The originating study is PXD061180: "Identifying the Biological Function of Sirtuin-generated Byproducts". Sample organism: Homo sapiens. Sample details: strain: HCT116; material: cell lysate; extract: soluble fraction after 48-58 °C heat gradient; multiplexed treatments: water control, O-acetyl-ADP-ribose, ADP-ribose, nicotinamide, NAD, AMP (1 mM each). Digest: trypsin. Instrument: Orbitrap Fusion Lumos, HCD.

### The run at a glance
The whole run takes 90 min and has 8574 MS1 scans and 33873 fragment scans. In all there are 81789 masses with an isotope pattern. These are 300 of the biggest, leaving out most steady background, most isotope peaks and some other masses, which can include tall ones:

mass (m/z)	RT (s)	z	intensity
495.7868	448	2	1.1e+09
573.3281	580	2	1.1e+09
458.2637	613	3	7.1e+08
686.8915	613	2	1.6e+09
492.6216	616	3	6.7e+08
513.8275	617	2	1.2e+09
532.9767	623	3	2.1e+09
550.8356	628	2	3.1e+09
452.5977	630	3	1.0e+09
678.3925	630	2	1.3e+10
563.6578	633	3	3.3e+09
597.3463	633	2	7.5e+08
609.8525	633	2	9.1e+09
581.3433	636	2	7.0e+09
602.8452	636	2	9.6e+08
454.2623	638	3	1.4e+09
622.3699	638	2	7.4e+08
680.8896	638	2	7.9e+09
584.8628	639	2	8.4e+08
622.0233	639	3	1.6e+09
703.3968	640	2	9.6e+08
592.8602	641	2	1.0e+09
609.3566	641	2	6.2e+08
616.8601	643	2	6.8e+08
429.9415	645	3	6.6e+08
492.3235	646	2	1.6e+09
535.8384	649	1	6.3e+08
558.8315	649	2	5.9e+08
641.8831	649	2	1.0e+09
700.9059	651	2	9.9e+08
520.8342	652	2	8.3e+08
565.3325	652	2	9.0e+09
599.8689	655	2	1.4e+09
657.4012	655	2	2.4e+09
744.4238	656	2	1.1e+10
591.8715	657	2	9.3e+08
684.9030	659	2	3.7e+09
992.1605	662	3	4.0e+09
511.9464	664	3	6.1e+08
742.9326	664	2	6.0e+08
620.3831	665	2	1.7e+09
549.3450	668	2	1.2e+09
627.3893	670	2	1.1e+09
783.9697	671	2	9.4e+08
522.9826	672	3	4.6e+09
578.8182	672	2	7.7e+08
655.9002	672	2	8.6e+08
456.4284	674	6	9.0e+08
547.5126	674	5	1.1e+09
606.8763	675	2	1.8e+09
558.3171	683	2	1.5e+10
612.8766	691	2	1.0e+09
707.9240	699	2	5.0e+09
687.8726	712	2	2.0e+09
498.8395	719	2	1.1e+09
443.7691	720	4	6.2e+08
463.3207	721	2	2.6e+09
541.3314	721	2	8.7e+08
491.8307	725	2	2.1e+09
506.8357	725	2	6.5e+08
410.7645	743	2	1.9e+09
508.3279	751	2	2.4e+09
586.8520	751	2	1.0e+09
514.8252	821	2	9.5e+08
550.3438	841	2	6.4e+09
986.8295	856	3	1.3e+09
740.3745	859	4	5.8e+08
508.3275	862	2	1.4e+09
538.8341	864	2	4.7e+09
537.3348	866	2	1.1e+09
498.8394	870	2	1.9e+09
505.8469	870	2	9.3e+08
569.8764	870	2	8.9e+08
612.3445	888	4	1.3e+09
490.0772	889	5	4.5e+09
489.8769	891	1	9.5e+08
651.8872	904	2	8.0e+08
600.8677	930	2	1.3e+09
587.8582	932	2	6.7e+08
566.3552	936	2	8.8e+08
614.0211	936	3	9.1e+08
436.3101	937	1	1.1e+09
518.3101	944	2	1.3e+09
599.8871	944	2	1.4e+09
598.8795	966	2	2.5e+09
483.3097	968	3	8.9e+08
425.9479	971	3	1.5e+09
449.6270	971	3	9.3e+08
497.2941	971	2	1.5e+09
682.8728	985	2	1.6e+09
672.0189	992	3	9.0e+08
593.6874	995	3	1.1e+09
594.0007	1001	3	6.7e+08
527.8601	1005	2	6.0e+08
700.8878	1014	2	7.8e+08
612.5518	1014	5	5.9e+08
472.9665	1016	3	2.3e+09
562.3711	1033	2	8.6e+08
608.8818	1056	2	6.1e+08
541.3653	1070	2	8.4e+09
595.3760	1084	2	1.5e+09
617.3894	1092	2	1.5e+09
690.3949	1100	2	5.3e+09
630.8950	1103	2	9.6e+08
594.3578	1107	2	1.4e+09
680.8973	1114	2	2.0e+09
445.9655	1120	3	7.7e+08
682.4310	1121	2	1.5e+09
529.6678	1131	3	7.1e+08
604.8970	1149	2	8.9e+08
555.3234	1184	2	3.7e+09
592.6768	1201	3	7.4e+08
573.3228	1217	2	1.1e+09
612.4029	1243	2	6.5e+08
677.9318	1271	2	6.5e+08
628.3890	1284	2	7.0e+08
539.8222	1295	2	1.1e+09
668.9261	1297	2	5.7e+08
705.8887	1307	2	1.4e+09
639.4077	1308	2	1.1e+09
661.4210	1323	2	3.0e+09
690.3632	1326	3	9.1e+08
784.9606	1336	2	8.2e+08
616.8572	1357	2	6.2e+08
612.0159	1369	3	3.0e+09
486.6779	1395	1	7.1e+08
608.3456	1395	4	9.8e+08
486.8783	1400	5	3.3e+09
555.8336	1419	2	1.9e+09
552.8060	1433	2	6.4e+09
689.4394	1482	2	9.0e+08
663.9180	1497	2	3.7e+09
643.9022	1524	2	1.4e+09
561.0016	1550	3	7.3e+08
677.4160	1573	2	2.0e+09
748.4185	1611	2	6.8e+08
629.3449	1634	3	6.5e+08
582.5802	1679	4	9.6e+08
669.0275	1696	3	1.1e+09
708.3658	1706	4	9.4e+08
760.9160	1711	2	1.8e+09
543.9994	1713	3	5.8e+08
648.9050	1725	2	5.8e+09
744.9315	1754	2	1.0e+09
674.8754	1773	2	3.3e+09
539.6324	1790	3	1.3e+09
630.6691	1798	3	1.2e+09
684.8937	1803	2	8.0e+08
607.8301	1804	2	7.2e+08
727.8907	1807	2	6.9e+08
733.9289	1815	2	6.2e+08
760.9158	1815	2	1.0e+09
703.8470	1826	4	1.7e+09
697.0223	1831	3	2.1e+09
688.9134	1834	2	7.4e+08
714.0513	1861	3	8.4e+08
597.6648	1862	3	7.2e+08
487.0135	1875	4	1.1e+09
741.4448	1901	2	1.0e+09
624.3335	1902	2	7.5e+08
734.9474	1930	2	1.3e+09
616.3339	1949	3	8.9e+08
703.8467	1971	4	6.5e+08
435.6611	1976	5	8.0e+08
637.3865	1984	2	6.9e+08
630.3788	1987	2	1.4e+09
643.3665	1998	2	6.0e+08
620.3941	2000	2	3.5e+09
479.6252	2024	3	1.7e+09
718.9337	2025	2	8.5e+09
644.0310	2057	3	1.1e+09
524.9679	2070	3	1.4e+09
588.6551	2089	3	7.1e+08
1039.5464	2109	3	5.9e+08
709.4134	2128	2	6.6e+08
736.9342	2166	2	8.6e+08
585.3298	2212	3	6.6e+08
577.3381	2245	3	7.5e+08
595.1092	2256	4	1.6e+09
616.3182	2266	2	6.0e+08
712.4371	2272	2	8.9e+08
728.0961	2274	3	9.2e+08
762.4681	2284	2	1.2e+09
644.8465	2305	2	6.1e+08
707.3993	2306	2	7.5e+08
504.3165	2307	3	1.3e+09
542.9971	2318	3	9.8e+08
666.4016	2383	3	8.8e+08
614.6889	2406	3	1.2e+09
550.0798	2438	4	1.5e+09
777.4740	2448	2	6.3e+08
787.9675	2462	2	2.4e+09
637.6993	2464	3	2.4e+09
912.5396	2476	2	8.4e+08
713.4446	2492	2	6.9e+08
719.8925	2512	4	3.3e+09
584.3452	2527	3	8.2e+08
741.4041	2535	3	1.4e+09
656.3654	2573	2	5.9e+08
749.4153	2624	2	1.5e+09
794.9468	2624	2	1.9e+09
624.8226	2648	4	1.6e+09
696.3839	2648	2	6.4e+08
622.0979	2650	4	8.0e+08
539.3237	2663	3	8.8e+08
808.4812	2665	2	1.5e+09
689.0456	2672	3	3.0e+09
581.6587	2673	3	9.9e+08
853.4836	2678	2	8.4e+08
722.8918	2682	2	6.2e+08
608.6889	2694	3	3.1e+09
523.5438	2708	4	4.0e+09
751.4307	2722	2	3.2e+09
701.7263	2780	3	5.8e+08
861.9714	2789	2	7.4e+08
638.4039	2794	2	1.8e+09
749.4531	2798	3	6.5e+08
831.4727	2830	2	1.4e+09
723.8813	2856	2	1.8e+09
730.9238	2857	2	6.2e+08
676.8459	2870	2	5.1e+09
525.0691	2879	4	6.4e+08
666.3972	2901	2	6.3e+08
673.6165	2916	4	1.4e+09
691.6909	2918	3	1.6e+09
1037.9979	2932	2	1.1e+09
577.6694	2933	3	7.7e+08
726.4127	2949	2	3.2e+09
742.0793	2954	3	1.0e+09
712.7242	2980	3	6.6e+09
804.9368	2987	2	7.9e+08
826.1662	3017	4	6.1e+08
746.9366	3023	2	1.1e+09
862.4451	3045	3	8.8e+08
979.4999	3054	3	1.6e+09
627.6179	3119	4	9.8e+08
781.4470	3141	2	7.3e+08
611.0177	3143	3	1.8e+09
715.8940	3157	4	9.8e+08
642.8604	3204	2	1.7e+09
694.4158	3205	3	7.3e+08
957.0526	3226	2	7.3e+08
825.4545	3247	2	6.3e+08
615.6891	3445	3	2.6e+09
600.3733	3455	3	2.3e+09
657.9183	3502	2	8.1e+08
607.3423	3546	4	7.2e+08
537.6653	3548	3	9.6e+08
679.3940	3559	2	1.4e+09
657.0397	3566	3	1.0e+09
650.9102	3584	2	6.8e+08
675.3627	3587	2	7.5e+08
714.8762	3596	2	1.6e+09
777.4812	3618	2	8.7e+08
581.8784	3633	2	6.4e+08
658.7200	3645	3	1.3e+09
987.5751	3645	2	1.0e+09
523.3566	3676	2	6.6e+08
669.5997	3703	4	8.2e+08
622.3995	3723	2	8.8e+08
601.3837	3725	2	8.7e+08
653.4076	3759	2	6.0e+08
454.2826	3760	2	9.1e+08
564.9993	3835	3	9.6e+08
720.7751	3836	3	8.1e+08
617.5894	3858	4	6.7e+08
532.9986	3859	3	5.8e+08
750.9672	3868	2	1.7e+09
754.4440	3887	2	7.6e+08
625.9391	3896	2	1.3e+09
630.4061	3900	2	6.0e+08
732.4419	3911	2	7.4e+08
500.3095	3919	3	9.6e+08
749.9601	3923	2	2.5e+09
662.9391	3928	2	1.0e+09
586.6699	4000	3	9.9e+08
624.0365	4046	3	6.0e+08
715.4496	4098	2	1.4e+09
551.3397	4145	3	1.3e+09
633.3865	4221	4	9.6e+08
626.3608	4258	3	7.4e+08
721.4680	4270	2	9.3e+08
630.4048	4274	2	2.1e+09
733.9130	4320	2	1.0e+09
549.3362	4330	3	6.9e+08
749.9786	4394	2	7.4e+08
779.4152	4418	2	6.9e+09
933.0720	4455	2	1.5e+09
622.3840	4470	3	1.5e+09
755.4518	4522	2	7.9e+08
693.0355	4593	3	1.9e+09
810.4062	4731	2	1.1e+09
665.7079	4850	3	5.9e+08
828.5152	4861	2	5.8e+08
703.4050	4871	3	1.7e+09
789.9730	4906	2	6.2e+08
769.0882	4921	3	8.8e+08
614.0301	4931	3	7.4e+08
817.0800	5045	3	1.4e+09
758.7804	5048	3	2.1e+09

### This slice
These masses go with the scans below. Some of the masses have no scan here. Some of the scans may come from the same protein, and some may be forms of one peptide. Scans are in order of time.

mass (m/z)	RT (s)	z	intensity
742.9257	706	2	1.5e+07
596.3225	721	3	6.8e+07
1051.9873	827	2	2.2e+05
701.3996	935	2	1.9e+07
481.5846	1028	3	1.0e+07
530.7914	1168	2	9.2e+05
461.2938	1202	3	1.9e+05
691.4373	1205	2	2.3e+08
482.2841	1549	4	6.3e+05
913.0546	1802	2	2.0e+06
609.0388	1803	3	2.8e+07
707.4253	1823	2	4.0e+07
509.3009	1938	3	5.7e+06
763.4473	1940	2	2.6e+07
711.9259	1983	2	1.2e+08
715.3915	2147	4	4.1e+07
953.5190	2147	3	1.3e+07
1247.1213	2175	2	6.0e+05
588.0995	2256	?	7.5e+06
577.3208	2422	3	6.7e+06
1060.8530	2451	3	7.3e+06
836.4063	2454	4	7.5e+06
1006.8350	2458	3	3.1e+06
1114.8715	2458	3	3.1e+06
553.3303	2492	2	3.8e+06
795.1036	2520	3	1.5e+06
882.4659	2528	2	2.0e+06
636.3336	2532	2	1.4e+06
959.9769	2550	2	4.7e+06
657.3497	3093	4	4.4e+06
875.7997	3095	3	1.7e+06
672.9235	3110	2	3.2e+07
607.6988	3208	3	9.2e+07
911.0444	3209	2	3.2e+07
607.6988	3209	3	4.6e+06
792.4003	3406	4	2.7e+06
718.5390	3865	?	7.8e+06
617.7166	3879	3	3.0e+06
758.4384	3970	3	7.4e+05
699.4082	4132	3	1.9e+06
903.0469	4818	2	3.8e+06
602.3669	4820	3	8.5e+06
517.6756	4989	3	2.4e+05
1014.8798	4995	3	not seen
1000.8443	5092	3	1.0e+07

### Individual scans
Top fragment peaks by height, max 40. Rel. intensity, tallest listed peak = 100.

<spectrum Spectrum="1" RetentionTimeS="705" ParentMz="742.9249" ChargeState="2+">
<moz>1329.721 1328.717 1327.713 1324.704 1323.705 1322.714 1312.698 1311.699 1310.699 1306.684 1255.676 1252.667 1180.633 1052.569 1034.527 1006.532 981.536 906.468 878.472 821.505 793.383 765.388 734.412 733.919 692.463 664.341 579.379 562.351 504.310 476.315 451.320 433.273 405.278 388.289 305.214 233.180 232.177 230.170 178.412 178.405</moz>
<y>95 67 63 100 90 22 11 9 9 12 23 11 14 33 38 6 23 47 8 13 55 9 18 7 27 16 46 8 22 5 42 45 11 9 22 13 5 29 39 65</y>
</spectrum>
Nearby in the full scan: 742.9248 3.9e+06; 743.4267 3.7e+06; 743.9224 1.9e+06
Suggested sequence: (tmtpro)-QAC(cam)EIQK(tmtpro), confident
From: Cx9C motif-containing protein 4 (CMC4, P56277)
Peak annotations: 305.21 intact tag, 405.28 a1, 433.27 b1, 451.32 y1, 476.32 a2, 504.31 b2, 562.35 y2-NH3, 579.38 y2, 664.34 b3, 692.46 y3, 733.92 p-H2O++, 734.41 p-NH3++, 765.39 a4, 793.38 b4, 821.51 y4, 878.47 a5, 906.47 b5, 981.54 y5, 1006.53 a6, 1034.53 b6, 1052.57 y6

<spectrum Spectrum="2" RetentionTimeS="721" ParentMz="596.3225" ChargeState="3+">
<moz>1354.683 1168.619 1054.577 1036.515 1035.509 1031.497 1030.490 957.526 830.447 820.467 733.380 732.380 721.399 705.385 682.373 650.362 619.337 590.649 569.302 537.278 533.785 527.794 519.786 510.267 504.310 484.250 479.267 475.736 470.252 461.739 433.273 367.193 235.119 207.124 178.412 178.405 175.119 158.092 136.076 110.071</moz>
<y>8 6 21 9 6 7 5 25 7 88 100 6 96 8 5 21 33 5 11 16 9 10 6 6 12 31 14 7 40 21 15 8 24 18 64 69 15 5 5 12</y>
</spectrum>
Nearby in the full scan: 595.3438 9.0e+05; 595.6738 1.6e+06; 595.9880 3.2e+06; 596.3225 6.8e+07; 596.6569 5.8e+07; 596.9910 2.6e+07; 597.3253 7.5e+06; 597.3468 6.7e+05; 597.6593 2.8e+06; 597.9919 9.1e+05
Suggested sequence: (tmtpro)-QADNPHVALYQAR, confident
From: Hypoxia up-regulated protein 1 (HYOU1, Q9Y4L1)
Peak annotations: 110.07 Imm-H, 136.08 Imm-Y, 158.09 y1-NH3, 175.12 y1, 207.12 int(PH-CO), 235.12 int(PH), 433.27 b1, 475.74 b6-NH3++, 479.27 y8++, 484.25 b6++, 504.31 b2, 527.79 y9++, 533.79 b7++, 537.28 y4, 569.30 b8++, 590.65 p-NH3+++, 619.34 b3, 650.36 y5, 705.39 a4, 721.40 y6, 733.38 b4, 820.47 y7, 957.53 y8, 1054.58 y9, 1168.62 y10, 1354.68 y12

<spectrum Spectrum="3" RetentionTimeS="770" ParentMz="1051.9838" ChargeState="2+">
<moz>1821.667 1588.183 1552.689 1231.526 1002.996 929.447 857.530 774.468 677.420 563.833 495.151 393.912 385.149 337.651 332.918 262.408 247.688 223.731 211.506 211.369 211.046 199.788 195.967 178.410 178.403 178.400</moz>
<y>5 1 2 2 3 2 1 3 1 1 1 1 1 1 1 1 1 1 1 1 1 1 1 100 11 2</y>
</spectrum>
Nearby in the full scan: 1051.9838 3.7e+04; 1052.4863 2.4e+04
Suggested sequence: no confident match

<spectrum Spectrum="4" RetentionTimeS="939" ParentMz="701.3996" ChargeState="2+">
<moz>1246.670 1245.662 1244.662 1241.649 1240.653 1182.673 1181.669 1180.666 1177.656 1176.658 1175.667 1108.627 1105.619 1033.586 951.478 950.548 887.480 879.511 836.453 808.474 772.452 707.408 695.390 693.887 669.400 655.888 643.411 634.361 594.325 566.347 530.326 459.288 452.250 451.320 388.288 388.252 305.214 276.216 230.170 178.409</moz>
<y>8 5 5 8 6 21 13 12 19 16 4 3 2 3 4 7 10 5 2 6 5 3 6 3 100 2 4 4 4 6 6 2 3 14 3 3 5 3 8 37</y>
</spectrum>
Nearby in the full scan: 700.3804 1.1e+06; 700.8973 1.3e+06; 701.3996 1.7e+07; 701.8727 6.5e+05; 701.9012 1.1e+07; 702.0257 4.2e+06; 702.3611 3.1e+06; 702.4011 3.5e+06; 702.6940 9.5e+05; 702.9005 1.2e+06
Suggested sequence: (tmtpro)-M(ox)AALEDK(tmtpro), confident
From: Liprin-alpha-1 (PPFIA1, Q13136)
Peak annotations: 305.21 intact tag, 451.32 y1, 452.25 b1, 459.29 b2-CH4SO, 530.33 b3-CH4SO, 566.35 y2, 594.33 b3, 643.41 b4-CH4SO, 669.40 p-CH4SO++, 695.39 y3, 707.41 b4, 772.45 b5-CH4SO, 808.47 y4, 836.45 b5, 879.51 y5, 887.48 b6-CH4SO, 950.55 y6, 951.48 b6

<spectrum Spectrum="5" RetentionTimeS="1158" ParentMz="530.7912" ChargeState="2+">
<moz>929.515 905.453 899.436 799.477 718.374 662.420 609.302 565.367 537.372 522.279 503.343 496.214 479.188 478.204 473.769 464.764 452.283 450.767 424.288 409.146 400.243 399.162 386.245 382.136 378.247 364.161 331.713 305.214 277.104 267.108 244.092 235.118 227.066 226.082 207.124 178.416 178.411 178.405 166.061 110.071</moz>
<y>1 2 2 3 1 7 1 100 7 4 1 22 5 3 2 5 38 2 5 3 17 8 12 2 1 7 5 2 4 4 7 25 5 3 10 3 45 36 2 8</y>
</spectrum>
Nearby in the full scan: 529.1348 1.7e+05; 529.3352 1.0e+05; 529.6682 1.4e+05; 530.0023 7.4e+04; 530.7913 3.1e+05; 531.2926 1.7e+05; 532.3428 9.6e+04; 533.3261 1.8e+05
Suggested sequence: (tmtpro)-FLPHAGD, probable
From: WD and tetratricopeptide repeats protein 1 (WDTC1, Q8N5D0)
Peak annotations: 110.07 Imm-H, 207.12 int(PH-CO), 235.12 int(PH), 244.09 y3-H2O, 305.21 intact tag, 399.16 y4, 400.24 b4++, 424.29 a1, 452.28 b1, 478.20 y5-H2O, 496.21 y5, 522.28 p-NH3++, 537.37 a2, 565.37 b2, 609.30 y6, 662.42 b3, 799.48 b4

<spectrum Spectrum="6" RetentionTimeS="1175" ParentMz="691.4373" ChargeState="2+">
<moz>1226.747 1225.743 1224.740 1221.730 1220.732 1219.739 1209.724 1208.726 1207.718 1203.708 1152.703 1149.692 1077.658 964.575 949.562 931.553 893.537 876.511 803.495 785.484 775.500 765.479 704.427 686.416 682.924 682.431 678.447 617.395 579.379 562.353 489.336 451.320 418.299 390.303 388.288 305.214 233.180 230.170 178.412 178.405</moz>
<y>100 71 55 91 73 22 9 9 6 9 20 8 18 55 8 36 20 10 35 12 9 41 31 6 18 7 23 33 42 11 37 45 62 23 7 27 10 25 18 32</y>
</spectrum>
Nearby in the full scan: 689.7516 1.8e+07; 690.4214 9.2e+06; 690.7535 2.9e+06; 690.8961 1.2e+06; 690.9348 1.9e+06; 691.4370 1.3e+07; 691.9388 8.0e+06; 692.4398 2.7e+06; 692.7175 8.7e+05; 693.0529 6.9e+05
Suggested sequence: (tmtpro)-LAQSVQK(tmtpro), confident
From: Hypoxia up-regulated protein 1 (HYOU1, Q9Y4L1)
Peak annotations: 305.21 intact tag, 390.30 a1, 418.30 b1, 451.32 y1, 489.34 b2, 562.35 y2-NH3, 579.38 y2, 617.40 b3, 678.45 y3, 682.43 p-H2O++, 682.92 p-NH3++, 686.42 b4-H2O, 704.43 b4, 765.48 y4, 775.50 a5, 785.48 b5-H2O, 803.50 b5, 876.51 y5-NH3, 893.54 y5, 931.55 b6, 964.58 y6

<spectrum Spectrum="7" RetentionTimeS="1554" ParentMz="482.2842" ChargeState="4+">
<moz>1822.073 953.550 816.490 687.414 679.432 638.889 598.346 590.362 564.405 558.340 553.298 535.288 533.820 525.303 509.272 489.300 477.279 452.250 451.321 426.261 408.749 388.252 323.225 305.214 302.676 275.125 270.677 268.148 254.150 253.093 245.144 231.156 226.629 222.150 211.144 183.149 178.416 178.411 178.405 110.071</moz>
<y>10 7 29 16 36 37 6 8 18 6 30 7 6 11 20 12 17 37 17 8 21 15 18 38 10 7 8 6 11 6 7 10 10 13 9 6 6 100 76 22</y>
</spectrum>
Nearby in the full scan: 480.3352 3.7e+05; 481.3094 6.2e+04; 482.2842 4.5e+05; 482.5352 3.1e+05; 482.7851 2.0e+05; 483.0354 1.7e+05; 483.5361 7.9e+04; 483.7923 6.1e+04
Suggested sequence: (tmtpro)-M(ox)TPPLLHHDLK(tmtpro), confident
From: Receptor-interacting serine/threonine-protein kinase 2 (RIPK2, O43353)
Peak annotations: 110.07 Imm-H, 183.15 int(PL-CO), 211.14 int(PL), 253.09 int(HD), 275.13 int(HH), 305.21 intact tag, 408.75 y4++, 426.26 y8+++, 451.32 y1, 452.25 b1, 477.28 y5++, 489.30 b2-CH4SO, 525.30 a2, 533.82 y6++, 535.29 b2-H2O, 553.30 b2, 558.34 int(PPLLH), 564.41 y2, 590.36 y7++, 598.35 int(PLLHH), 638.89 y8++, 679.43 y3, 687.41 y9++, 816.49 y4, 953.55 y5

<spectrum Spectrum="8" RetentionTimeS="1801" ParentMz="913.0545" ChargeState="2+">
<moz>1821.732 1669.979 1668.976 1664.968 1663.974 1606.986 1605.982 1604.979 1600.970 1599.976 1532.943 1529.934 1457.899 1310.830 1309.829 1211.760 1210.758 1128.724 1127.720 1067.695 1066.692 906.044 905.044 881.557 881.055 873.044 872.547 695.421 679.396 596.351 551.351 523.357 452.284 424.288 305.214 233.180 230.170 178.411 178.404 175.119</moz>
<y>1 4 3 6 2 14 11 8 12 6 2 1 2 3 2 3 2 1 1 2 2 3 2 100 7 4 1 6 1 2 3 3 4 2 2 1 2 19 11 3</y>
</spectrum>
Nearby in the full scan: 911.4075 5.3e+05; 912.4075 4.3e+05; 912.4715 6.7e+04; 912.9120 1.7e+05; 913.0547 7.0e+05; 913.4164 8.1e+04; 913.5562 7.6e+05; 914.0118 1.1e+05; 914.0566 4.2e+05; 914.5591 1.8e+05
Suggested sequence: (tmtpro)-FVM(ox)K(tmtpro)PPQVVR, probable
From: Eukaryotic translation initiation factor 2 subunit 2 (EIF2S2, P20042)
Peak annotations: 175.12 y1, 305.21 intact tag, 424.29 a1, 452.28 b1, 523.36 a2, 551.35 b2, 695.42 y6, 881.06 p-CH4SO++, 1066.69 b4-CH4SO, 1067.70 b4-CH4SO iso1, 1127.72 y7, 1128.72 y7 iso1, 1210.76 y8-CH4SO, 1309.83 y9-CH4SO

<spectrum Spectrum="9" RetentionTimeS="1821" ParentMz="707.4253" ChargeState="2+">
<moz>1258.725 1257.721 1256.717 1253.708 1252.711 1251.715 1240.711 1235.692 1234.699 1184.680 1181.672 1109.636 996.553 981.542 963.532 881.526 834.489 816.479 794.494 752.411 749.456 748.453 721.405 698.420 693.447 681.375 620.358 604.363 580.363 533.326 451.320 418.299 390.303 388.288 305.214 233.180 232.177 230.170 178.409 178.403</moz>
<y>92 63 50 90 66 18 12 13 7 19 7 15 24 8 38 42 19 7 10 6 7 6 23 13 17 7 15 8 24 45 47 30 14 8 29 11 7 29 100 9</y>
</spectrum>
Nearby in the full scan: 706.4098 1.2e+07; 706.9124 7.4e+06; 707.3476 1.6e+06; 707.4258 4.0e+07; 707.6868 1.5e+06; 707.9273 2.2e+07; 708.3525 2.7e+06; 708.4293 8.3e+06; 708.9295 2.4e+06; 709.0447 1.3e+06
Suggested sequence: (tmtpro)-LDSTLEK(tmtpro), confident
From: Mitochondrial inner membrane m-AAA protease component AFG3L2 (AFG3L2, Q9Y4W6)
Peak annotations: 305.21 intact tag, 390.30 a1, 418.30 b1, 451.32 y1, 533.33 b2, 580.36 y2, 620.36 b3, 693.45 y3, 698.42 p-H2O++, 721.41 b4, 794.49 y4, 816.48 b5-H2O, 834.49 b5, 881.53 y5, 963.53 b6, 996.55 y6

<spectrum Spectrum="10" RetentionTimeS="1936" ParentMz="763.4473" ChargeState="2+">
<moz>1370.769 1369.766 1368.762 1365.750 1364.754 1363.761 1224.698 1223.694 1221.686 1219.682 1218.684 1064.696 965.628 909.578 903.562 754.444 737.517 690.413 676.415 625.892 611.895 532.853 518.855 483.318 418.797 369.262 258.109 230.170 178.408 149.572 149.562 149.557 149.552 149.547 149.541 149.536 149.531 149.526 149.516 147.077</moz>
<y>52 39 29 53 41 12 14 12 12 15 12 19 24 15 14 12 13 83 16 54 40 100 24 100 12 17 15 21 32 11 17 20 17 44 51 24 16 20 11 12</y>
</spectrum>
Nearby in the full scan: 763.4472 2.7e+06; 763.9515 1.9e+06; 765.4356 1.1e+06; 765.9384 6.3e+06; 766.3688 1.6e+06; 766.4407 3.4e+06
Suggested sequence: (tmtpro)-K(tmtpro)VEVWEQ, probable
From: Splicing factor YJU2 (YJU2, Q9BW85)
Peak annotations: 147.08 y1, 258.11 y2-H2O, 532.85 b4++, 625.89 b5++, 690.41 b6++, 737.52 b1, 754.44 p-H2O++, 965.63 b3, 1064.70 b4

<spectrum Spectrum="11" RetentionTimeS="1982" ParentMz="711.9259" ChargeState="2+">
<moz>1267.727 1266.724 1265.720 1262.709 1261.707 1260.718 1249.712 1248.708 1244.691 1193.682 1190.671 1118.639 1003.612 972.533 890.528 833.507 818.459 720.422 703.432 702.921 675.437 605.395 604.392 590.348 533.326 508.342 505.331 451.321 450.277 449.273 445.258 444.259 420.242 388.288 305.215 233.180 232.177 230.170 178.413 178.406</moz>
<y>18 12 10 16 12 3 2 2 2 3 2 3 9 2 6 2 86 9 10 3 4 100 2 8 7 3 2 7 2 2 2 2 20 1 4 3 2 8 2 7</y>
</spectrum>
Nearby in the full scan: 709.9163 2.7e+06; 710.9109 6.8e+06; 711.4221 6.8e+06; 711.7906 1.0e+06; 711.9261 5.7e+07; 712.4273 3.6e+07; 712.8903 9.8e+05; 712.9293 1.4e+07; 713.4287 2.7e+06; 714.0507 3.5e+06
Suggested sequence: (tmtpro)-DLGLDPGK(tmtpro), confident
From: DNA mismatch repair protein Msh2 (MSH2, P43246)
Peak annotations: 305.22 intact tag, 420.24 b1, 451.32 y1, 505.33 a2, 508.34 y2, 533.33 b2, 590.35 b3, 605.40 y3, 675.44 a4, 702.92 p-H2O++, 703.43 b4, 720.42 y4, 818.46 b5, 833.51 y5, 890.53 y6, 972.53 b7, 1003.61 y7

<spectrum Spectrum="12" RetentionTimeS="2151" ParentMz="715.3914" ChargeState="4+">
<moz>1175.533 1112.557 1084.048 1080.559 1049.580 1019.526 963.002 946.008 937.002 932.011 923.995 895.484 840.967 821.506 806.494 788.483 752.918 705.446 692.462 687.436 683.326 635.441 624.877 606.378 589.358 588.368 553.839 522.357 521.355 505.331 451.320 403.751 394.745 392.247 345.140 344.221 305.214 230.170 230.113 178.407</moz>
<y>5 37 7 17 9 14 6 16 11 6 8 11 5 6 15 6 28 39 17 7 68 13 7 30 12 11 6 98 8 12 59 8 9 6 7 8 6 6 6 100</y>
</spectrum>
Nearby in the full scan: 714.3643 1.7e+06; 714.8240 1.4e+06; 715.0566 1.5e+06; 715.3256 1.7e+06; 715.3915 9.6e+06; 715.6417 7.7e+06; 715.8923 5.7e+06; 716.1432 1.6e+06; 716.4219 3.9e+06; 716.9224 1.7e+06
Suggested sequence: (tmtpro)-SITVTQDEGIRPSTTM(ox)EGLAK(tmtpro), confident
From: 3-ketoacyl-CoA thiolase, peroxisomal (ACAA1, P09110)
Peak annotations: 230.11 int(TQ), 305.21 intact tag, 345.14 int(TQD), 392.25 b1, 451.32 y1, 505.33 b2, 522.36 y2, 588.37 b3-H2O, 606.38 b3, 635.44 y3, 687.44 b4-H2O, 692.46 y4, 705.45 b4, 752.92 b11++, 788.48 b5-H2O, 806.49 b5, 821.51 y5, 840.97 y13++, 895.48 b14++, 937.00 b15-H2O++, 946.01 b15++, 963.00 y15++, 1019.53 b16++, 1049.58 b7, 1084.05 b17++, 1112.56 b18++

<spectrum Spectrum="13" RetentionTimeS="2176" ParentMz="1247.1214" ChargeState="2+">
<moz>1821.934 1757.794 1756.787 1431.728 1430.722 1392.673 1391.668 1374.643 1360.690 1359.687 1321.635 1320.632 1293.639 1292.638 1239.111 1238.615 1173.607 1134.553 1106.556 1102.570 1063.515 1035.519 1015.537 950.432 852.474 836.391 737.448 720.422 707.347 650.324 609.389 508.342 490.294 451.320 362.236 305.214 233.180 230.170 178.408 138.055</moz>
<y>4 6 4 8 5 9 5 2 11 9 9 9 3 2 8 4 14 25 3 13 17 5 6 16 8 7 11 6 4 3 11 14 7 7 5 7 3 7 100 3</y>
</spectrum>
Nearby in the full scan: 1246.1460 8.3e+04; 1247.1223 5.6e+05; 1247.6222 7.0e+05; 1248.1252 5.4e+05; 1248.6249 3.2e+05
Suggested sequence: (tmtpro)-GQC(cam)GENLAWASYDQTGK(tmtpro), confident
From: Golgi-associated plant pathogenesis-related protein 1 (GLIPR2, Q9H4G4)
Peak annotations: 305.21 intact tag, 362.24 b1, 451.32 y1, 490.29 b2, 508.34 y2, 609.39 y3, 650.32 b3, 707.35 b4, 720.42 y4-NH3, 737.45 y4, 836.39 b5, 852.47 y5, 950.43 b6, 1015.54 y6, 1035.52 a7, 1063.52 b7, 1102.57 y7, 1106.56 a8, 1134.55 b8, 1173.61 y8, 1238.62 p-NH3++, 1239.11 p-NH3++ iso1, 1292.64 a9, 1293.64 a9 iso1, 1320.63 b9, 1321.64 b9 iso1, 1359.69 y9, 1360.69 y9 iso1, 1374.64 b10-NH3, 1391.67 b10, 1392.67 b10 iso1, 1430.72 y10, 1431.73 y10 iso1, 1756.79 b13, 1757.79 b13 iso1

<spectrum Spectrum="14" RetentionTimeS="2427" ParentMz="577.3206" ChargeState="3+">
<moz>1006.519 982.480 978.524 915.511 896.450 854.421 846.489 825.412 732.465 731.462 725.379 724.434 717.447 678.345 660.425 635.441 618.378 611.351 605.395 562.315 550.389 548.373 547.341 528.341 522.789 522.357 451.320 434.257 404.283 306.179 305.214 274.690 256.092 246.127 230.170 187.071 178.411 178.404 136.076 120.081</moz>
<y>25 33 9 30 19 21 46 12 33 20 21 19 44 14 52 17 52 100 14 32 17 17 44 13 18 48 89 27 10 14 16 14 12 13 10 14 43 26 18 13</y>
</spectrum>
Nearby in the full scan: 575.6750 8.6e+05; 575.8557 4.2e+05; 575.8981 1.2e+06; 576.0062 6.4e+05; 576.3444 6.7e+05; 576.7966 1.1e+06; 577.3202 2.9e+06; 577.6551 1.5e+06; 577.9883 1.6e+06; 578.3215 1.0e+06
Suggested sequence: (tmtpro)-EIIGEC(cam)IC(cam)K(tmtpro), confident
From: Serine/threonine-protein kinase WNK2 (WNK2, Q9Y3S1)
Peak annotations: 187.07 int(GE), 305.21 intact tag, 306.18 y2++, 434.26 b1, 451.32 y1, 547.34 b2, 611.35 y2, 660.43 b3, 717.45 b4, 724.43 y3, 846.49 b5, 978.52 a6, 1006.52 b6

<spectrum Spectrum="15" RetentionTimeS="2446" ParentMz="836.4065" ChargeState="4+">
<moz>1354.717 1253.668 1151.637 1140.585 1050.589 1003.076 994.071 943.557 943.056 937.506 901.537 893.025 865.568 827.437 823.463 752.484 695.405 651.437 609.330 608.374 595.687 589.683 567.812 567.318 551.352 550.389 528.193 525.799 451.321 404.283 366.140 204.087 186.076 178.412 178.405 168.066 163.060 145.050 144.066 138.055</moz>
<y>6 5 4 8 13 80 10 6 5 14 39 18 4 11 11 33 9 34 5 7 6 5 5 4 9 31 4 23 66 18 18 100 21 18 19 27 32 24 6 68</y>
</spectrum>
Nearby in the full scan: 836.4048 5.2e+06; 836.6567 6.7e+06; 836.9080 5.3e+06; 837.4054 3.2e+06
Suggested sequence: (tmtpro)-VFGSQN(HexNAc2Hex7)LTTVK(tmtpro), probable
From: Hypoxia up-regulated protein 1 (HYOU1, Q9Y4L1)
Peak annotations: 138.06 HexNAc fragment, 144.07 HexNAc fragment, 168.07 HexNAc-2H2O, 186.08 HexNAc-H2O, 204.09 HexNAc, 366.14 HexHexNAc, 404.28 b1, 451.32 y1, 528.19 Hex2HexNAc, 550.39 y2, 551.35 b2, 608.37 b3, 651.44 y3, 695.41 b4, 752.48 y4, 823.46 b5, 865.57 y5, 901.54 Y0++, 937.51 b6, 1003.08 Y1++, 1050.59 b7, 1151.64 b8

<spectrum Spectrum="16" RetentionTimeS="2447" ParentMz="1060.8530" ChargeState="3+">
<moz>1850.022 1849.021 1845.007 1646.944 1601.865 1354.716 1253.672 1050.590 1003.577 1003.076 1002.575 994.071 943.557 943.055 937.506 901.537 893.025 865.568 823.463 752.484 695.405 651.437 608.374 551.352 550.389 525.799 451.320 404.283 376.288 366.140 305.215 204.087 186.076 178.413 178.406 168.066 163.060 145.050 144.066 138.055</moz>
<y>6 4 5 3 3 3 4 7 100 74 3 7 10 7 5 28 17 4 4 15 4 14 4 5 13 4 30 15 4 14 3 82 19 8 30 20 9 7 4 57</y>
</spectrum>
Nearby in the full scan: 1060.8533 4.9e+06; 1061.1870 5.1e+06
Suggested sequence: (tmtpro)-VFGSQN(HexNAc2Hex6)LTTVK(tmtpro), probable
From: Hypoxia up-regulated protein 1 (HYOU1, Q9Y4L1)
Peak annotations: 138.06 HexNAc fragment, 144.07 HexNAc fragment, 168.07 HexNAc-2H2O, 186.08 HexNAc-H2O, 204.09 HexNAc, 305.22 intact tag, 366.14 HexHexNAc, 376.29 a1, 404.28 b1, 451.32 y1, 550.39 y2, 551.35 b2, 608.37 b3, 651.44 y3, 695.41 b4, 752.48 y4, 823.46 b5, 865.57 y5, 901.54 Y0++, 937.51 b6, 1003.08 Y1++, 1003.58 Y1++ iso1, 1050.59 b7

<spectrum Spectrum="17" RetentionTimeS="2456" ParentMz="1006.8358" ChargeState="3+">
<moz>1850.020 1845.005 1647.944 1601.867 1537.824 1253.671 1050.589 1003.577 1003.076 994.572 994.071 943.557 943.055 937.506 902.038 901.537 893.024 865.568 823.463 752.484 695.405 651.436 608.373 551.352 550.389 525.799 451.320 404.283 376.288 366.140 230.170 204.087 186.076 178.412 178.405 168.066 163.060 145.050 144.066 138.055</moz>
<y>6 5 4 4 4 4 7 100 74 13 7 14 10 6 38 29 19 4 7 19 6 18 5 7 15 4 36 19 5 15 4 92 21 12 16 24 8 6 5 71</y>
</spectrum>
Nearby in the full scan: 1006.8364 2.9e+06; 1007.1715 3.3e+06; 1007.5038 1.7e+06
Suggested sequence: (tmtpro)-VFGSQN(HexNAc2Hex5)LTTVK(tmtpro), probable
From: Hypoxia up-regulated protein 1 (HYOU1, Q9Y4L1)
Peak annotations: 138.06 HexNAc fragment, 144.07 HexNAc fragment, 168.07 HexNAc-2H2O, 186.08 HexNAc-H2O, 204.09 HexNAc, 366.14 HexHexNAc, 376.29 a1, 404.28 b1, 451.32 y1, 550.39 y2, 551.35 b2, 608.37 b3, 651.44 y3, 695.41 b4, 752.48 y4, 823.46 b5, 865.57 y5, 901.54 Y0++, 902.04 Y0++ iso1, 937.51 b6, 1003.08 Y1++, 1003.58 Y1++ iso1, 1050.59 b7

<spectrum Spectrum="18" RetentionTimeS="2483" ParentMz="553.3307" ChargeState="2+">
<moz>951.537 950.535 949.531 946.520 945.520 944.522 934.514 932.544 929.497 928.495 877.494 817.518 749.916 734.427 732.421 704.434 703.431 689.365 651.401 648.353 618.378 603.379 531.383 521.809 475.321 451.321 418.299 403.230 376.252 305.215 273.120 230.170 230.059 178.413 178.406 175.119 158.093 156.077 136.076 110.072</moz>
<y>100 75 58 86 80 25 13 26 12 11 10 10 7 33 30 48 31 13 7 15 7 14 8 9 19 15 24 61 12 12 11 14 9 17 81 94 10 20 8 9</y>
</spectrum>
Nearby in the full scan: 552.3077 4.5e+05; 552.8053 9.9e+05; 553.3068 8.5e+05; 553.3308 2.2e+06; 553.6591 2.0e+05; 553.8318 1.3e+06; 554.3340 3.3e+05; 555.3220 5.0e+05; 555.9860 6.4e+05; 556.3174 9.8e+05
Suggested sequence: (tmtpro)-LLGDLDR, possible; (tmtpro)-ILGDIDR, possible
Mass alone cannot separate the I and L versions.
From: COMM domain-containing protein 5 (COMMD5, Q9GZQ3) (or a close relative)
Peak annotations for the leading candidate: 158.09 y1-NH3, 175.12 y1, 273.12 y2-NH3, 305.22 intact tag, 403.23 y3, 418.30 b1, 531.38 b2, 703.43 b4

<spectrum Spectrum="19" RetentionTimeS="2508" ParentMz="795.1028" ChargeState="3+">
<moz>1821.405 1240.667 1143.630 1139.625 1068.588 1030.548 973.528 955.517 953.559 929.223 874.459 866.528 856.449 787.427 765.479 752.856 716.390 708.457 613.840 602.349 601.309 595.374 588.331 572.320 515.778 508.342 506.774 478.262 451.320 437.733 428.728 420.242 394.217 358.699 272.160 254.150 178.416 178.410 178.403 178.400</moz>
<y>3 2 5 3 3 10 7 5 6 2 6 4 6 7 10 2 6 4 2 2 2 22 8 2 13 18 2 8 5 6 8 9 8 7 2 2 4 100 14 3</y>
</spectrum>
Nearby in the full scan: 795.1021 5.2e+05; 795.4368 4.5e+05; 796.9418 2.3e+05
Suggested sequence: (tmtpro)-DPAQASVGLTADSTGLSGK(tmtpro), confident
From: Serine/threonine-protein kinase WNK2 (WNK2, Q9Y3S1)
Peak annotations: 254.15 int(GLT-H2O), 272.16 int(GLT), 420.24 b1, 451.32 y1, 508.34 y2, 588.33 b3, 595.37 y3, 708.46 y4, 716.39 b4, 765.48 y5, 787.43 b5, 856.45 b6-H2O, 866.53 y6, 874.46 b6, 953.56 y7, 955.52 b7-H2O, 973.53 b7, 1030.55 b8, 1068.59 y8, 1139.63 y9, 1143.63 b9, 1240.67 y10

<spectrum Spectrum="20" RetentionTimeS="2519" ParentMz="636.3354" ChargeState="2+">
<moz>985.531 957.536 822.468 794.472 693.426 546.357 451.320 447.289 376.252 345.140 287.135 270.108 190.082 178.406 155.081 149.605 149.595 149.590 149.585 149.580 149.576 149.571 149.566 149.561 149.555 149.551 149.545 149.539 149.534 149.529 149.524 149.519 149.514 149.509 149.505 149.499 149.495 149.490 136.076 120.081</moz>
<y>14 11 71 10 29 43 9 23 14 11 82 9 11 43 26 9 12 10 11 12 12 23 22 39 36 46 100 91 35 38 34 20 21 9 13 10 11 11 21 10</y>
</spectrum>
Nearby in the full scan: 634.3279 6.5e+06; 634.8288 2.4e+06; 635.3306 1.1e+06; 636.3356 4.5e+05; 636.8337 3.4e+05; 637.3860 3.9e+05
Suggested sequence: (tmtpro)-AAVFEYPGN, confident
From: 3-ketoacyl-CoA thiolase, peroxisomal (ACAA1, P09110)
Peak annotations: 120.08 Imm-F, 136.08 Imm-Y, 190.08 y2, 270.11 y3-NH3, 287.14 y3, 376.25 b1, 447.29 b2, 546.36 b3, 693.43 b4, 794.47 a5, 822.47 b5, 957.54 a6, 985.53 b6

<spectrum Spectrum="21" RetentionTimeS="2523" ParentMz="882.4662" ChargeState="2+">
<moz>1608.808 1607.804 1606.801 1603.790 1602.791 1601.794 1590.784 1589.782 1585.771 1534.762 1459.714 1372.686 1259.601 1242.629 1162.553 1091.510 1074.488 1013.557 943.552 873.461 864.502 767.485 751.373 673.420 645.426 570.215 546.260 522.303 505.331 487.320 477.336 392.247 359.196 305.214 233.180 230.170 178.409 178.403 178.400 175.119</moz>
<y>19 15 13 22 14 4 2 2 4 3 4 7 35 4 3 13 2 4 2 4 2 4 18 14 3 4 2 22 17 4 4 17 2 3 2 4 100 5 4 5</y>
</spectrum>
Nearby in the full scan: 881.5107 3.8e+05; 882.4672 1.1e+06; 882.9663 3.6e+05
Suggested sequence: (tmtpro)-SLPAPQDNDFLSR, confident
From: Receptor-interacting serine/threonine-protein kinase 2 (RIPK2, O43353)
Peak annotations: 175.12 y1, 305.21 intact tag, 392.25 b1, 477.34 a2, 487.32 b2-H2O, 505.33 b2, 522.30 y4, 546.26 y9++, 570.22 int(PQDND), 645.43 a4, 673.42 b4, 751.37 y6, 873.46 p-H2O++, 1013.56 b7, 1074.49 y9-NH3, 1091.51 y9, 1162.55 y10, 1242.63 b9, 1259.60 y11, 1372.69 y12

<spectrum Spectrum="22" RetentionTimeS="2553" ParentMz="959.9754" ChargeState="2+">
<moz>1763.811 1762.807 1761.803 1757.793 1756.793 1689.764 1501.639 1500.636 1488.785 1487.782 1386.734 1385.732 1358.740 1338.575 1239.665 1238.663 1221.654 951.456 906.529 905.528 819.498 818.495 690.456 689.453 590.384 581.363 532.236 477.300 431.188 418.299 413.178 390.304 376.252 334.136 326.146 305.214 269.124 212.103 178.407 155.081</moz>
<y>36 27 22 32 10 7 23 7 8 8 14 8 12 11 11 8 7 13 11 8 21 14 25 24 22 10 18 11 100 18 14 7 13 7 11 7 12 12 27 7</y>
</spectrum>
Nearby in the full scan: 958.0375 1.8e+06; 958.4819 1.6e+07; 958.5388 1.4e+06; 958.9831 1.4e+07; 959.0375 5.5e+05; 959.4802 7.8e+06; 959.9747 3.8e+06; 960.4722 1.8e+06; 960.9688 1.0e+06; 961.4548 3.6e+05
Suggested sequence: no peptide assigned

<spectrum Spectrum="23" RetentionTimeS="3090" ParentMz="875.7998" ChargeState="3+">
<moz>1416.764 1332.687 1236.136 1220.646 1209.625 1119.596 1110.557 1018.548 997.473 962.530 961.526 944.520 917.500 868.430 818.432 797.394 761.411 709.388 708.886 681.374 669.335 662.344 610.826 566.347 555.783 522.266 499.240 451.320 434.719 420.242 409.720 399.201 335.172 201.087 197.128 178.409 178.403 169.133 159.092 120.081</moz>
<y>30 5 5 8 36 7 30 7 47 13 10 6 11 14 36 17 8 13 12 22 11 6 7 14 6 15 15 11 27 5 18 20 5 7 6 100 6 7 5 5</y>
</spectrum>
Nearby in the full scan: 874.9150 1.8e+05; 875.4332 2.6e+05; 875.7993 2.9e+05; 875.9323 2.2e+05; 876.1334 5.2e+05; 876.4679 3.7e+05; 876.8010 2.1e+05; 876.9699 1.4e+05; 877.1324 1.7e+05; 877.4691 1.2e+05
Suggested sequence: (tmtpro)-GC(cam)FQAEIVPVTTTVHDDK(tmtpro), confident
From: 3-ketoacyl-CoA thiolase, peroxisomal (ACAA1, P09110)
Peak annotations: 120.08 Imm-F, 169.13 int(VP-CO), 197.13 int(VP), 201.09 int(AE), 409.72 y4++, 451.32 y1, 522.27 b2, 566.35 y2, 610.83 y8++, 669.34 b3, 681.37 y3, 708.89 y10++, 709.39 y10++ iso1, 797.39 b4, 818.43 y4, 868.43 b5, 917.50 y5, 997.47 b6, 1018.55 y6, 1110.56 b7, 1119.60 y7, 1209.63 b8, 1220.65 y8, 1416.76 y10

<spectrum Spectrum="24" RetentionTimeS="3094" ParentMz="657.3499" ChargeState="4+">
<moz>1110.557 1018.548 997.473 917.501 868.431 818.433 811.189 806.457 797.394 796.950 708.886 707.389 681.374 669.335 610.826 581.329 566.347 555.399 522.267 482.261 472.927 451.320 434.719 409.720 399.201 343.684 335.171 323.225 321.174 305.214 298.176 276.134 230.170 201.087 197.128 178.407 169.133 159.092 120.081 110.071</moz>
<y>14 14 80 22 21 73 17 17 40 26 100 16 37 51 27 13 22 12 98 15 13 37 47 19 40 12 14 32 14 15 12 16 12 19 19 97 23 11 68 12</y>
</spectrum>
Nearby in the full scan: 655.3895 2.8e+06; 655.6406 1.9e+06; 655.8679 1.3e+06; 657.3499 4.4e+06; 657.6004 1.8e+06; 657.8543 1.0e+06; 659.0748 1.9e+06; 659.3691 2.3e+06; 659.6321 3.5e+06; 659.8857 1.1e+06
Suggested sequence: (tmtpro)-GC(cam)FQAEIVPVTTTVHDDK(tmtpro) at M+1, confident
From: 3-ketoacyl-CoA thiolase, peroxisomal (ACAA1, P09110)
Peak annotations: 110.07 Imm-H, 120.08 Imm-F, 169.13 int(VP-CO), 197.13 int(VP), 201.09 int(AE), 276.13 int(FQ), 298.18 int(PVT), 305.21 intact tag, 409.72 y4++, 451.32 y1, 472.93 y10+++, 522.27 b2, 566.35 y2, 610.83 y8++, 669.34 b3, 681.37 y3, 708.89 y10++, 797.39 b4, 818.43 y4, 868.43 b5, 917.50 y5, 997.47 b6, 1018.55 y6, 1110.56 b7

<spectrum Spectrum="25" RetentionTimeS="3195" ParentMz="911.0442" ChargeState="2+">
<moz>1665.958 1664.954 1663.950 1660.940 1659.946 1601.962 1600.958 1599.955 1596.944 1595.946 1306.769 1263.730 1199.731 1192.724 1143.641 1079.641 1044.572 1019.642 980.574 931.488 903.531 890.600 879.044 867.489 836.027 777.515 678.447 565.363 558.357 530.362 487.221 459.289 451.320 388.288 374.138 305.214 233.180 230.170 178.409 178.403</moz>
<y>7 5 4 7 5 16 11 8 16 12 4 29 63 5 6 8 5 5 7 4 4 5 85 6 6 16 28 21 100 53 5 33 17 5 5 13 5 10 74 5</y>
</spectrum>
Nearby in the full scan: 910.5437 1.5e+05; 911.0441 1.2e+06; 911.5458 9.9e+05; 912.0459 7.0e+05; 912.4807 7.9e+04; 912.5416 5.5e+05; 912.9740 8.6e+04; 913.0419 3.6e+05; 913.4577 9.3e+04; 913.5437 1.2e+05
Suggested sequence: (tmtpro)-PGVPM(ox)EIVLNK(tmtpro), probable
From: Hypoxia up-regulated protein 1 (HYOU1, Q9Y4L1)
Peak annotations: 305.21 intact tag, 374.14 int(PM(ox)E), 451.32 y1, 459.29 b2, 487.22 int(PM(ox)EI), 530.36 a3, 558.36 b3, 565.36 y2, 678.45 y3, 777.52 y4, 867.49 b6-CH4SO, 879.04 p-CH4SO++, 890.60 y5, 931.49 b6, 980.57 b7-CH4SO, 1019.64 y6, 1044.57 b7, 1079.64 b8-CH4SO, 1143.64 b8, 1192.72 b9-CH4SO, 1199.73 y8-CH4SO, 1263.73 y8, 1306.77 b10-CH4SO

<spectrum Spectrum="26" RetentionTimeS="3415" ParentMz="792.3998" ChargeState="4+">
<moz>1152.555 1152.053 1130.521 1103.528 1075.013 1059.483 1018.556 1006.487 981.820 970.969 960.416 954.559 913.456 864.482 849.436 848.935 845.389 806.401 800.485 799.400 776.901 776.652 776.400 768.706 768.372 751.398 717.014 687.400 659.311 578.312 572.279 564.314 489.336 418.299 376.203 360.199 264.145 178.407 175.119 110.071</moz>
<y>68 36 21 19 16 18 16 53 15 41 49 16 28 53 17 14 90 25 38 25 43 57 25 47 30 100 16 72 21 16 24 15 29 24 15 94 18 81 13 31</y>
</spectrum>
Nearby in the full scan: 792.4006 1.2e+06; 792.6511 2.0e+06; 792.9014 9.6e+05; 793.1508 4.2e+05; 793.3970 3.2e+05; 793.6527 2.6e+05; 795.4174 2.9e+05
Suggested sequence: none found

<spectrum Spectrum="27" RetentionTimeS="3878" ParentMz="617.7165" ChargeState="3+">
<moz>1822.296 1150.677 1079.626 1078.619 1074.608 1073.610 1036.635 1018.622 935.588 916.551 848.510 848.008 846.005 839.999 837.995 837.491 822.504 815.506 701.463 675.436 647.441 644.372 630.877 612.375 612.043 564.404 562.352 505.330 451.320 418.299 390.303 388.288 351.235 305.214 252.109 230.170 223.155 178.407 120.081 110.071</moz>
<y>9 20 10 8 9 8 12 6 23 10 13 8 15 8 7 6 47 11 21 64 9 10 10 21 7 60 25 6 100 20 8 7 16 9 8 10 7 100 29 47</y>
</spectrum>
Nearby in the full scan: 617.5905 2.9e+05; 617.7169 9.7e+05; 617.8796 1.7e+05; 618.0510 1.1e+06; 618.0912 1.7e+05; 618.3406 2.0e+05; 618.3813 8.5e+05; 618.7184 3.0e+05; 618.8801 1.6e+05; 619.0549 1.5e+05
Suggested sequence: (tmtpro)-ISGIFLTNHIK(tmtpro), confident
From: Sulfhydryl oxidase 2 (QSOX2, Q6ZRP7)
Peak annotations: 110.07 Imm-H, 120.08 Imm-F, 252.11 int(NH), 305.21 intact tag, 351.24 y3++, 390.30 a1, 418.30 b1, 451.32 y1, 505.33 b2, 562.35 b3, 564.40 y2, 612.04 p-NH3+++, 644.37 b9++, 647.44 a4, 675.44 b4, 701.46 y3, 815.51 y4, 822.50 b5, 916.55 y5, 935.59 b6, 1018.62 b7-H2O, 1036.64 b7, 1150.68 b8

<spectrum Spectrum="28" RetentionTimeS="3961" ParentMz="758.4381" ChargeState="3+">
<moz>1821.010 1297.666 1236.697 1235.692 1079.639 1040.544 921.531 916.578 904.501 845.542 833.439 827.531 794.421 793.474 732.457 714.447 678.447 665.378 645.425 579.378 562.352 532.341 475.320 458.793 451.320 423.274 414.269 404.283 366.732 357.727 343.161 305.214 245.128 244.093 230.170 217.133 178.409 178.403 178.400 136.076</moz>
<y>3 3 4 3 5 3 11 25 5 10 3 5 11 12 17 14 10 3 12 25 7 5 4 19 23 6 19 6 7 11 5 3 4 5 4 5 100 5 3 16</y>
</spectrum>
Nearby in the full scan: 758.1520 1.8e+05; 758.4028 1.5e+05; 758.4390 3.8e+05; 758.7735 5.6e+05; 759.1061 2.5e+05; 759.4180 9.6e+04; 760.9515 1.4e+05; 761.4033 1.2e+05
Suggested sequence: (tmtpro)-VAGISLAYSSVQDVQK(tmtpro), confident
From: ADP-ribosylhydrolase ARH3 (ADPRS, Q9NX46)
Peak annotations: 136.08 Imm-Y, 244.09 int(QD), 305.21 intact tag, 343.16 int(VQD), 404.28 b1, 451.32 y1, 475.32 b2, 532.34 b3, 562.35 y2-NH3, 579.38 y2, 645.43 b4, 678.45 y3, 714.45 b5-H2O, 732.46 b5, 793.47 y4, 827.53 b6-H2O, 845.54 b6, 904.50 y5-NH3, 916.58 b7, 921.53 y5, 1079.64 b8, 1235.69 b10-H2O, 1236.70 b10-H2O iso1

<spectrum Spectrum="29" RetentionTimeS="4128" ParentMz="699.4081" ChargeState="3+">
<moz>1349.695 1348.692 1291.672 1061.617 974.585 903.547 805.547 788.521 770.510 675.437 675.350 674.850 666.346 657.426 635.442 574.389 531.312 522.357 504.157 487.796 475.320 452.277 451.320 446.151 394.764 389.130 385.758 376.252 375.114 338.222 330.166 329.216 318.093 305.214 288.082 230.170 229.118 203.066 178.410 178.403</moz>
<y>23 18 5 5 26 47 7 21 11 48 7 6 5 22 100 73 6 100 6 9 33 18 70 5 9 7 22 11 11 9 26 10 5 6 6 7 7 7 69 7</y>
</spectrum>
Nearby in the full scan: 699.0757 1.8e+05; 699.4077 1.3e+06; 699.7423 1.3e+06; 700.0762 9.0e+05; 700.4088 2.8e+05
Suggested sequence: (tmtpro)-AVVTLDASDDGILAK(tmtpro), confident
From: Pyruvate dehydrogenase protein X component, mitochondrial (PDHX, O00330)
Peak annotations: 203.07 int(SD), 229.12 int(LD), 288.08 int(DDG), 305.21 intact tag, 318.09 int(SDD), 330.17 int(TLD), 375.11 int(SDDG), 376.25 b1, 389.13 int(DASD), 394.76 y5-NH3++, 451.32 y1, 452.28 y6-NH3++, 475.32 b2, 522.36 y2, 574.39 b3, 635.44 y3, 657.43 b4-H2O, 675.44 b4, 770.51 b5-H2O, 788.52 b5, 805.55 y5, 903.55 b6, 974.59 b7, 1061.62 b8, 1291.67 b10, 1348.69 b11, 1349.70 b11 iso1

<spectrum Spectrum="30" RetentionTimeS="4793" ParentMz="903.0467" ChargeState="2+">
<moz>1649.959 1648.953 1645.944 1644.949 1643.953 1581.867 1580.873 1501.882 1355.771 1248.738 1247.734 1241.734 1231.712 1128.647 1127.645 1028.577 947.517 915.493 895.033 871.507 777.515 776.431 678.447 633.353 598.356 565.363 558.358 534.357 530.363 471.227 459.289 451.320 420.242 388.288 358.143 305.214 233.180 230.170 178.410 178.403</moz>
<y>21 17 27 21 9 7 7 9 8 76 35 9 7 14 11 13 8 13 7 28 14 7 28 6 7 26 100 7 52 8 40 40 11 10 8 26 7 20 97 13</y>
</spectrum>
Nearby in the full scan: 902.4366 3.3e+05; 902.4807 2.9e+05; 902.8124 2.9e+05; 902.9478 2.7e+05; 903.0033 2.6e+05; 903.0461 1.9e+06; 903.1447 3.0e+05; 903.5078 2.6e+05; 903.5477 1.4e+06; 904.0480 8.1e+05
Compared with scan 25, this peptide measures about 16.00 Da lighter. Shared peaks include that scan's b2, b3, y1, y2, y3 and y4. Moved by the same mass: that scan's b6 to 915.49, b7 to 1028.58, b8 to 1127.65, y8 to 1247.73.
Suggested sequence: (tmtpro)-PGVPMEIVLNK(tmtpro), confident
From: Hypoxia up-regulated protein 1 (HYOU1, Q9Y4L1)
Peak annotations: 305.21 intact tag, 358.14 int(PME), 451.32 y1, 459.29 b2, 471.23 int(PMEI), 530.36 a3, 558.36 b3, 565.36 y2, 678.45 y3, 777.52 y4, 915.49 b6, 1028.58 b7, 1127.65 b8, 1128.65 b8 iso1, 1247.73 y8

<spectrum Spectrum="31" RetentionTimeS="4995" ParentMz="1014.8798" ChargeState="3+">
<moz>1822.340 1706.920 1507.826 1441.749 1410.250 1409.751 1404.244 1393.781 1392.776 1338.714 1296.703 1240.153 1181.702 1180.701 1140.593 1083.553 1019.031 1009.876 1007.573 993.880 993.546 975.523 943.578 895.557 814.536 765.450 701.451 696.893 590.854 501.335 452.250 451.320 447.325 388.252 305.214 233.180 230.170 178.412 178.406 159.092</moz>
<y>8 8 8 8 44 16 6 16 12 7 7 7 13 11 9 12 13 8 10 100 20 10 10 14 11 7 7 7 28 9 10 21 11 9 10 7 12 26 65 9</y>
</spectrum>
Suggested sequence: (tmtpro)-M(ox)ISLIESGWAQNPDERPSFLK(tmtpro), probable
From: Receptor-interacting serine/threonine-protein kinase 2 (RIPK2, O43353)
Peak annotations: 159.09 Imm-W, 305.21 intact tag, 451.32 y1, 452.25 b1, 501.34 b2-CH4SO, 590.85 y7++, 696.89 y9++, 701.45 b4-CH4SO, 765.45 b4, 814.54 b5-CH4SO, 895.56 y5, 943.58 b6-CH4SO, 993.55 p-CH4SO+++, 1007.57 b6, 1180.70 y7, 1181.70 y7 iso1, 1392.78 y9, 1393.78 y9 iso1

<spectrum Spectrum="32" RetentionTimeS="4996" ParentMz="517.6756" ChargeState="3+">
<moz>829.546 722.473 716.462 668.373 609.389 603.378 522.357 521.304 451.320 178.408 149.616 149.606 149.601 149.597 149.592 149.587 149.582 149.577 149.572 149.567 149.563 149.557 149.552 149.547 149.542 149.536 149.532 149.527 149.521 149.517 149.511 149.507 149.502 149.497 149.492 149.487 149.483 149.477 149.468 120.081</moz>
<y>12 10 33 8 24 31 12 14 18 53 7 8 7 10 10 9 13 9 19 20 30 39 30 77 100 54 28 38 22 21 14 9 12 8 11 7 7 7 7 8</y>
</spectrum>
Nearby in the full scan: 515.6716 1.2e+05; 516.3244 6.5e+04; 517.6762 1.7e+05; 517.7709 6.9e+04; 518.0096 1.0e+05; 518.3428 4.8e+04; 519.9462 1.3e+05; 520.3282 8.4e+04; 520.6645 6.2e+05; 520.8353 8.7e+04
Suggested sequence: (tmtpro)-LGQLLLSAK(tmtpro), confident
From: Serine/threonine-protein kinase ATR (ATR, Q13535)
Peak annotations: 451.32 y1, 522.36 y2, 603.38 b3, 609.39 y3, 716.46 b4, 722.47 y4, 829.55 b5

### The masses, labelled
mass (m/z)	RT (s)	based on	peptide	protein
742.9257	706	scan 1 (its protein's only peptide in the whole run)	(tmtpro)-QAC(cam)EIQK(tmtpro)	CMC4 (rests on one peptide)
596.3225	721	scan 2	(tmtpro)-QADNPHVALYQAR	HYOU1
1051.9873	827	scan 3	unlabelled	-
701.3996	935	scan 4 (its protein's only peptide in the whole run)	(tmtpro)-M(ox)AALEDK(tmtpro)	PPFIA1 (rests on one peptide)
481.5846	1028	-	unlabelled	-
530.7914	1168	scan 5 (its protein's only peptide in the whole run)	(tmtpro)-FLPHAGD	WDTC1 (rests on one peptide)
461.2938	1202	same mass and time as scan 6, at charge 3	(tmtpro)-LAQSVQK(tmtpro)	HYOU1
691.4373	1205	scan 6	(tmtpro)-LAQSVQK(tmtpro)	HYOU1
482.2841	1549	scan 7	(tmtpro)-M(ox)TPPLLHHDLK(tmtpro)	RIPK2
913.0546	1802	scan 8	(tmtpro)-FVM(ox)K(tmtpro)PPQVVR	EIF2S2
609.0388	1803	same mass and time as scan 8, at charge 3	(tmtpro)-FVM(ox)K(tmtpro)PPQVVR	EIF2S2
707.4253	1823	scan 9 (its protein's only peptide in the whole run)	(tmtpro)-LDSTLEK(tmtpro)	AFG3L2 (rests on one peptide)
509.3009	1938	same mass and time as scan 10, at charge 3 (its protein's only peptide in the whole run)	(tmtpro)-K(tmtpro)VEVWEQ	YJU2 (rests on one peptide)
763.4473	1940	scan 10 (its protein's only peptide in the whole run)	(tmtpro)-K(tmtpro)VEVWEQ	YJU2 (rests on one peptide)
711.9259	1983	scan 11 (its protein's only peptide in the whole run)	(tmtpro)-DLGLDPGK(tmtpro)	MSH2 (rests on one peptide)
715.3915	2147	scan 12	(tmtpro)-SITVTQDEGIRPSTTM(ox)EGLAK(tmtpro)	ACAA1
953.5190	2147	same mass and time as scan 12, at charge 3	(tmtpro)-SITVTQDEGIRPSTTM(ox)EGLAK(tmtpro)	ACAA1
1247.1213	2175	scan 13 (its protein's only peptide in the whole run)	(tmtpro)-GQC(cam)GENLAWASYDQTGK(tmtpro)	GLIPR2 (rests on one peptide)
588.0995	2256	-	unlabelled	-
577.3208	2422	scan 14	(tmtpro)-EIIGEC(cam)IC(cam)K(tmtpro)	WNK2
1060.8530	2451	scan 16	(tmtpro)-VFGSQN(HexNAc2Hex6)LTTVK(tmtpro)	HYOU1
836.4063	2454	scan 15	(tmtpro)-VFGSQN(HexNAc2Hex7)LTTVK(tmtpro)	HYOU1
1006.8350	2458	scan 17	(tmtpro)-VFGSQN(HexNAc2Hex5)LTTVK(tmtpro)	HYOU1
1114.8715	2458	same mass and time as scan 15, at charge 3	(tmtpro)-VFGSQN(HexNAc2Hex7)LTTVK(tmtpro)	HYOU1
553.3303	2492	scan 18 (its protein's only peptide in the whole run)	(tmtpro)-LLGDLDR (I or L uncertain)	COMMD5 (or a close relative) (rests on one peptide)
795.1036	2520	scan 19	(tmtpro)-DPAQASVGLTADSTGLSGK(tmtpro)	WNK2
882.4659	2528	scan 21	(tmtpro)-SLPAPQDNDFLSR	RIPK2
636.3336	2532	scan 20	(tmtpro)-AAVFEYPGN	ACAA1
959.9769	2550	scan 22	unlabelled	-
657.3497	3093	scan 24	(tmtpro)-GC(cam)FQAEIVPVTTTVHDDK(tmtpro) at M+1	ACAA1
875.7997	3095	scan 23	(tmtpro)-GC(cam)FQAEIVPVTTTVHDDK(tmtpro)	ACAA1
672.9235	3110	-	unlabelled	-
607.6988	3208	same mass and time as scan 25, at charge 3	(tmtpro)-PGVPM(ox)EIVLNK(tmtpro)	HYOU1
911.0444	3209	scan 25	(tmtpro)-PGVPM(ox)EIVLNK(tmtpro)	HYOU1
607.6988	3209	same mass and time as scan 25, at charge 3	(tmtpro)-PGVPM(ox)EIVLNK(tmtpro)	HYOU1
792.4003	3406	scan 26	unlabelled	-
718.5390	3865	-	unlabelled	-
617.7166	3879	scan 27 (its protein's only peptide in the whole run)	(tmtpro)-ISGIFLTNHIK(tmtpro)	QSOX2 (rests on one peptide)
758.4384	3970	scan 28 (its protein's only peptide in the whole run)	(tmtpro)-VAGISLAYSSVQDVQK(tmtpro)	ADPRS (rests on one peptide)
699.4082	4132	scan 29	(tmtpro)-AVVTLDASDDGILAK(tmtpro)	PDHX
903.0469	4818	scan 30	(tmtpro)-PGVPMEIVLNK(tmtpro)	HYOU1
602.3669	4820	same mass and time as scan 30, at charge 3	(tmtpro)-PGVPMEIVLNK(tmtpro)	HYOU1
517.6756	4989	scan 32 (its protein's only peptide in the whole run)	(tmtpro)-LGQLLLSAK(tmtpro)	ATR (rests on one peptide)
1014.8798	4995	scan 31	(tmtpro)-M(ox)ISLIESGWAQNPDERPSFLK(tmtpro)	RIPK2
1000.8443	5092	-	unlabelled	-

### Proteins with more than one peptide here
- Scans 2, 6, 15, 16, 17, 25 and 30: 4 peptides of Hypoxia up-regulated protein 1 (HYOU1, Q9Y4L1). These scans cover residues 52-62, 107-119, 510-520 and 716-722 of its 999 residues.
- Scans 7, 21 and 31: 3 peptides of Receptor-interacting serine/threonine-protein kinase 2 (RIPK2, O43353). These scans cover residues 138-148, 265-285 and 363-375 of its 540 residues.
- Scans 12, 20, 23 and 24: 3 peptides of 3-ketoacyl-CoA thiolase, peroxisomal (ACAA1, P09110). These scans cover residues 217-234, 239-259 and 416-424 of its 424 residues.
- Scans 14 and 19: 2 peptides of Serine/threonine-protein kinase WNK2 (WNK2, Q9Y3S1). These scans cover residues 428-436 and 2025-2043 of its 2297 residues.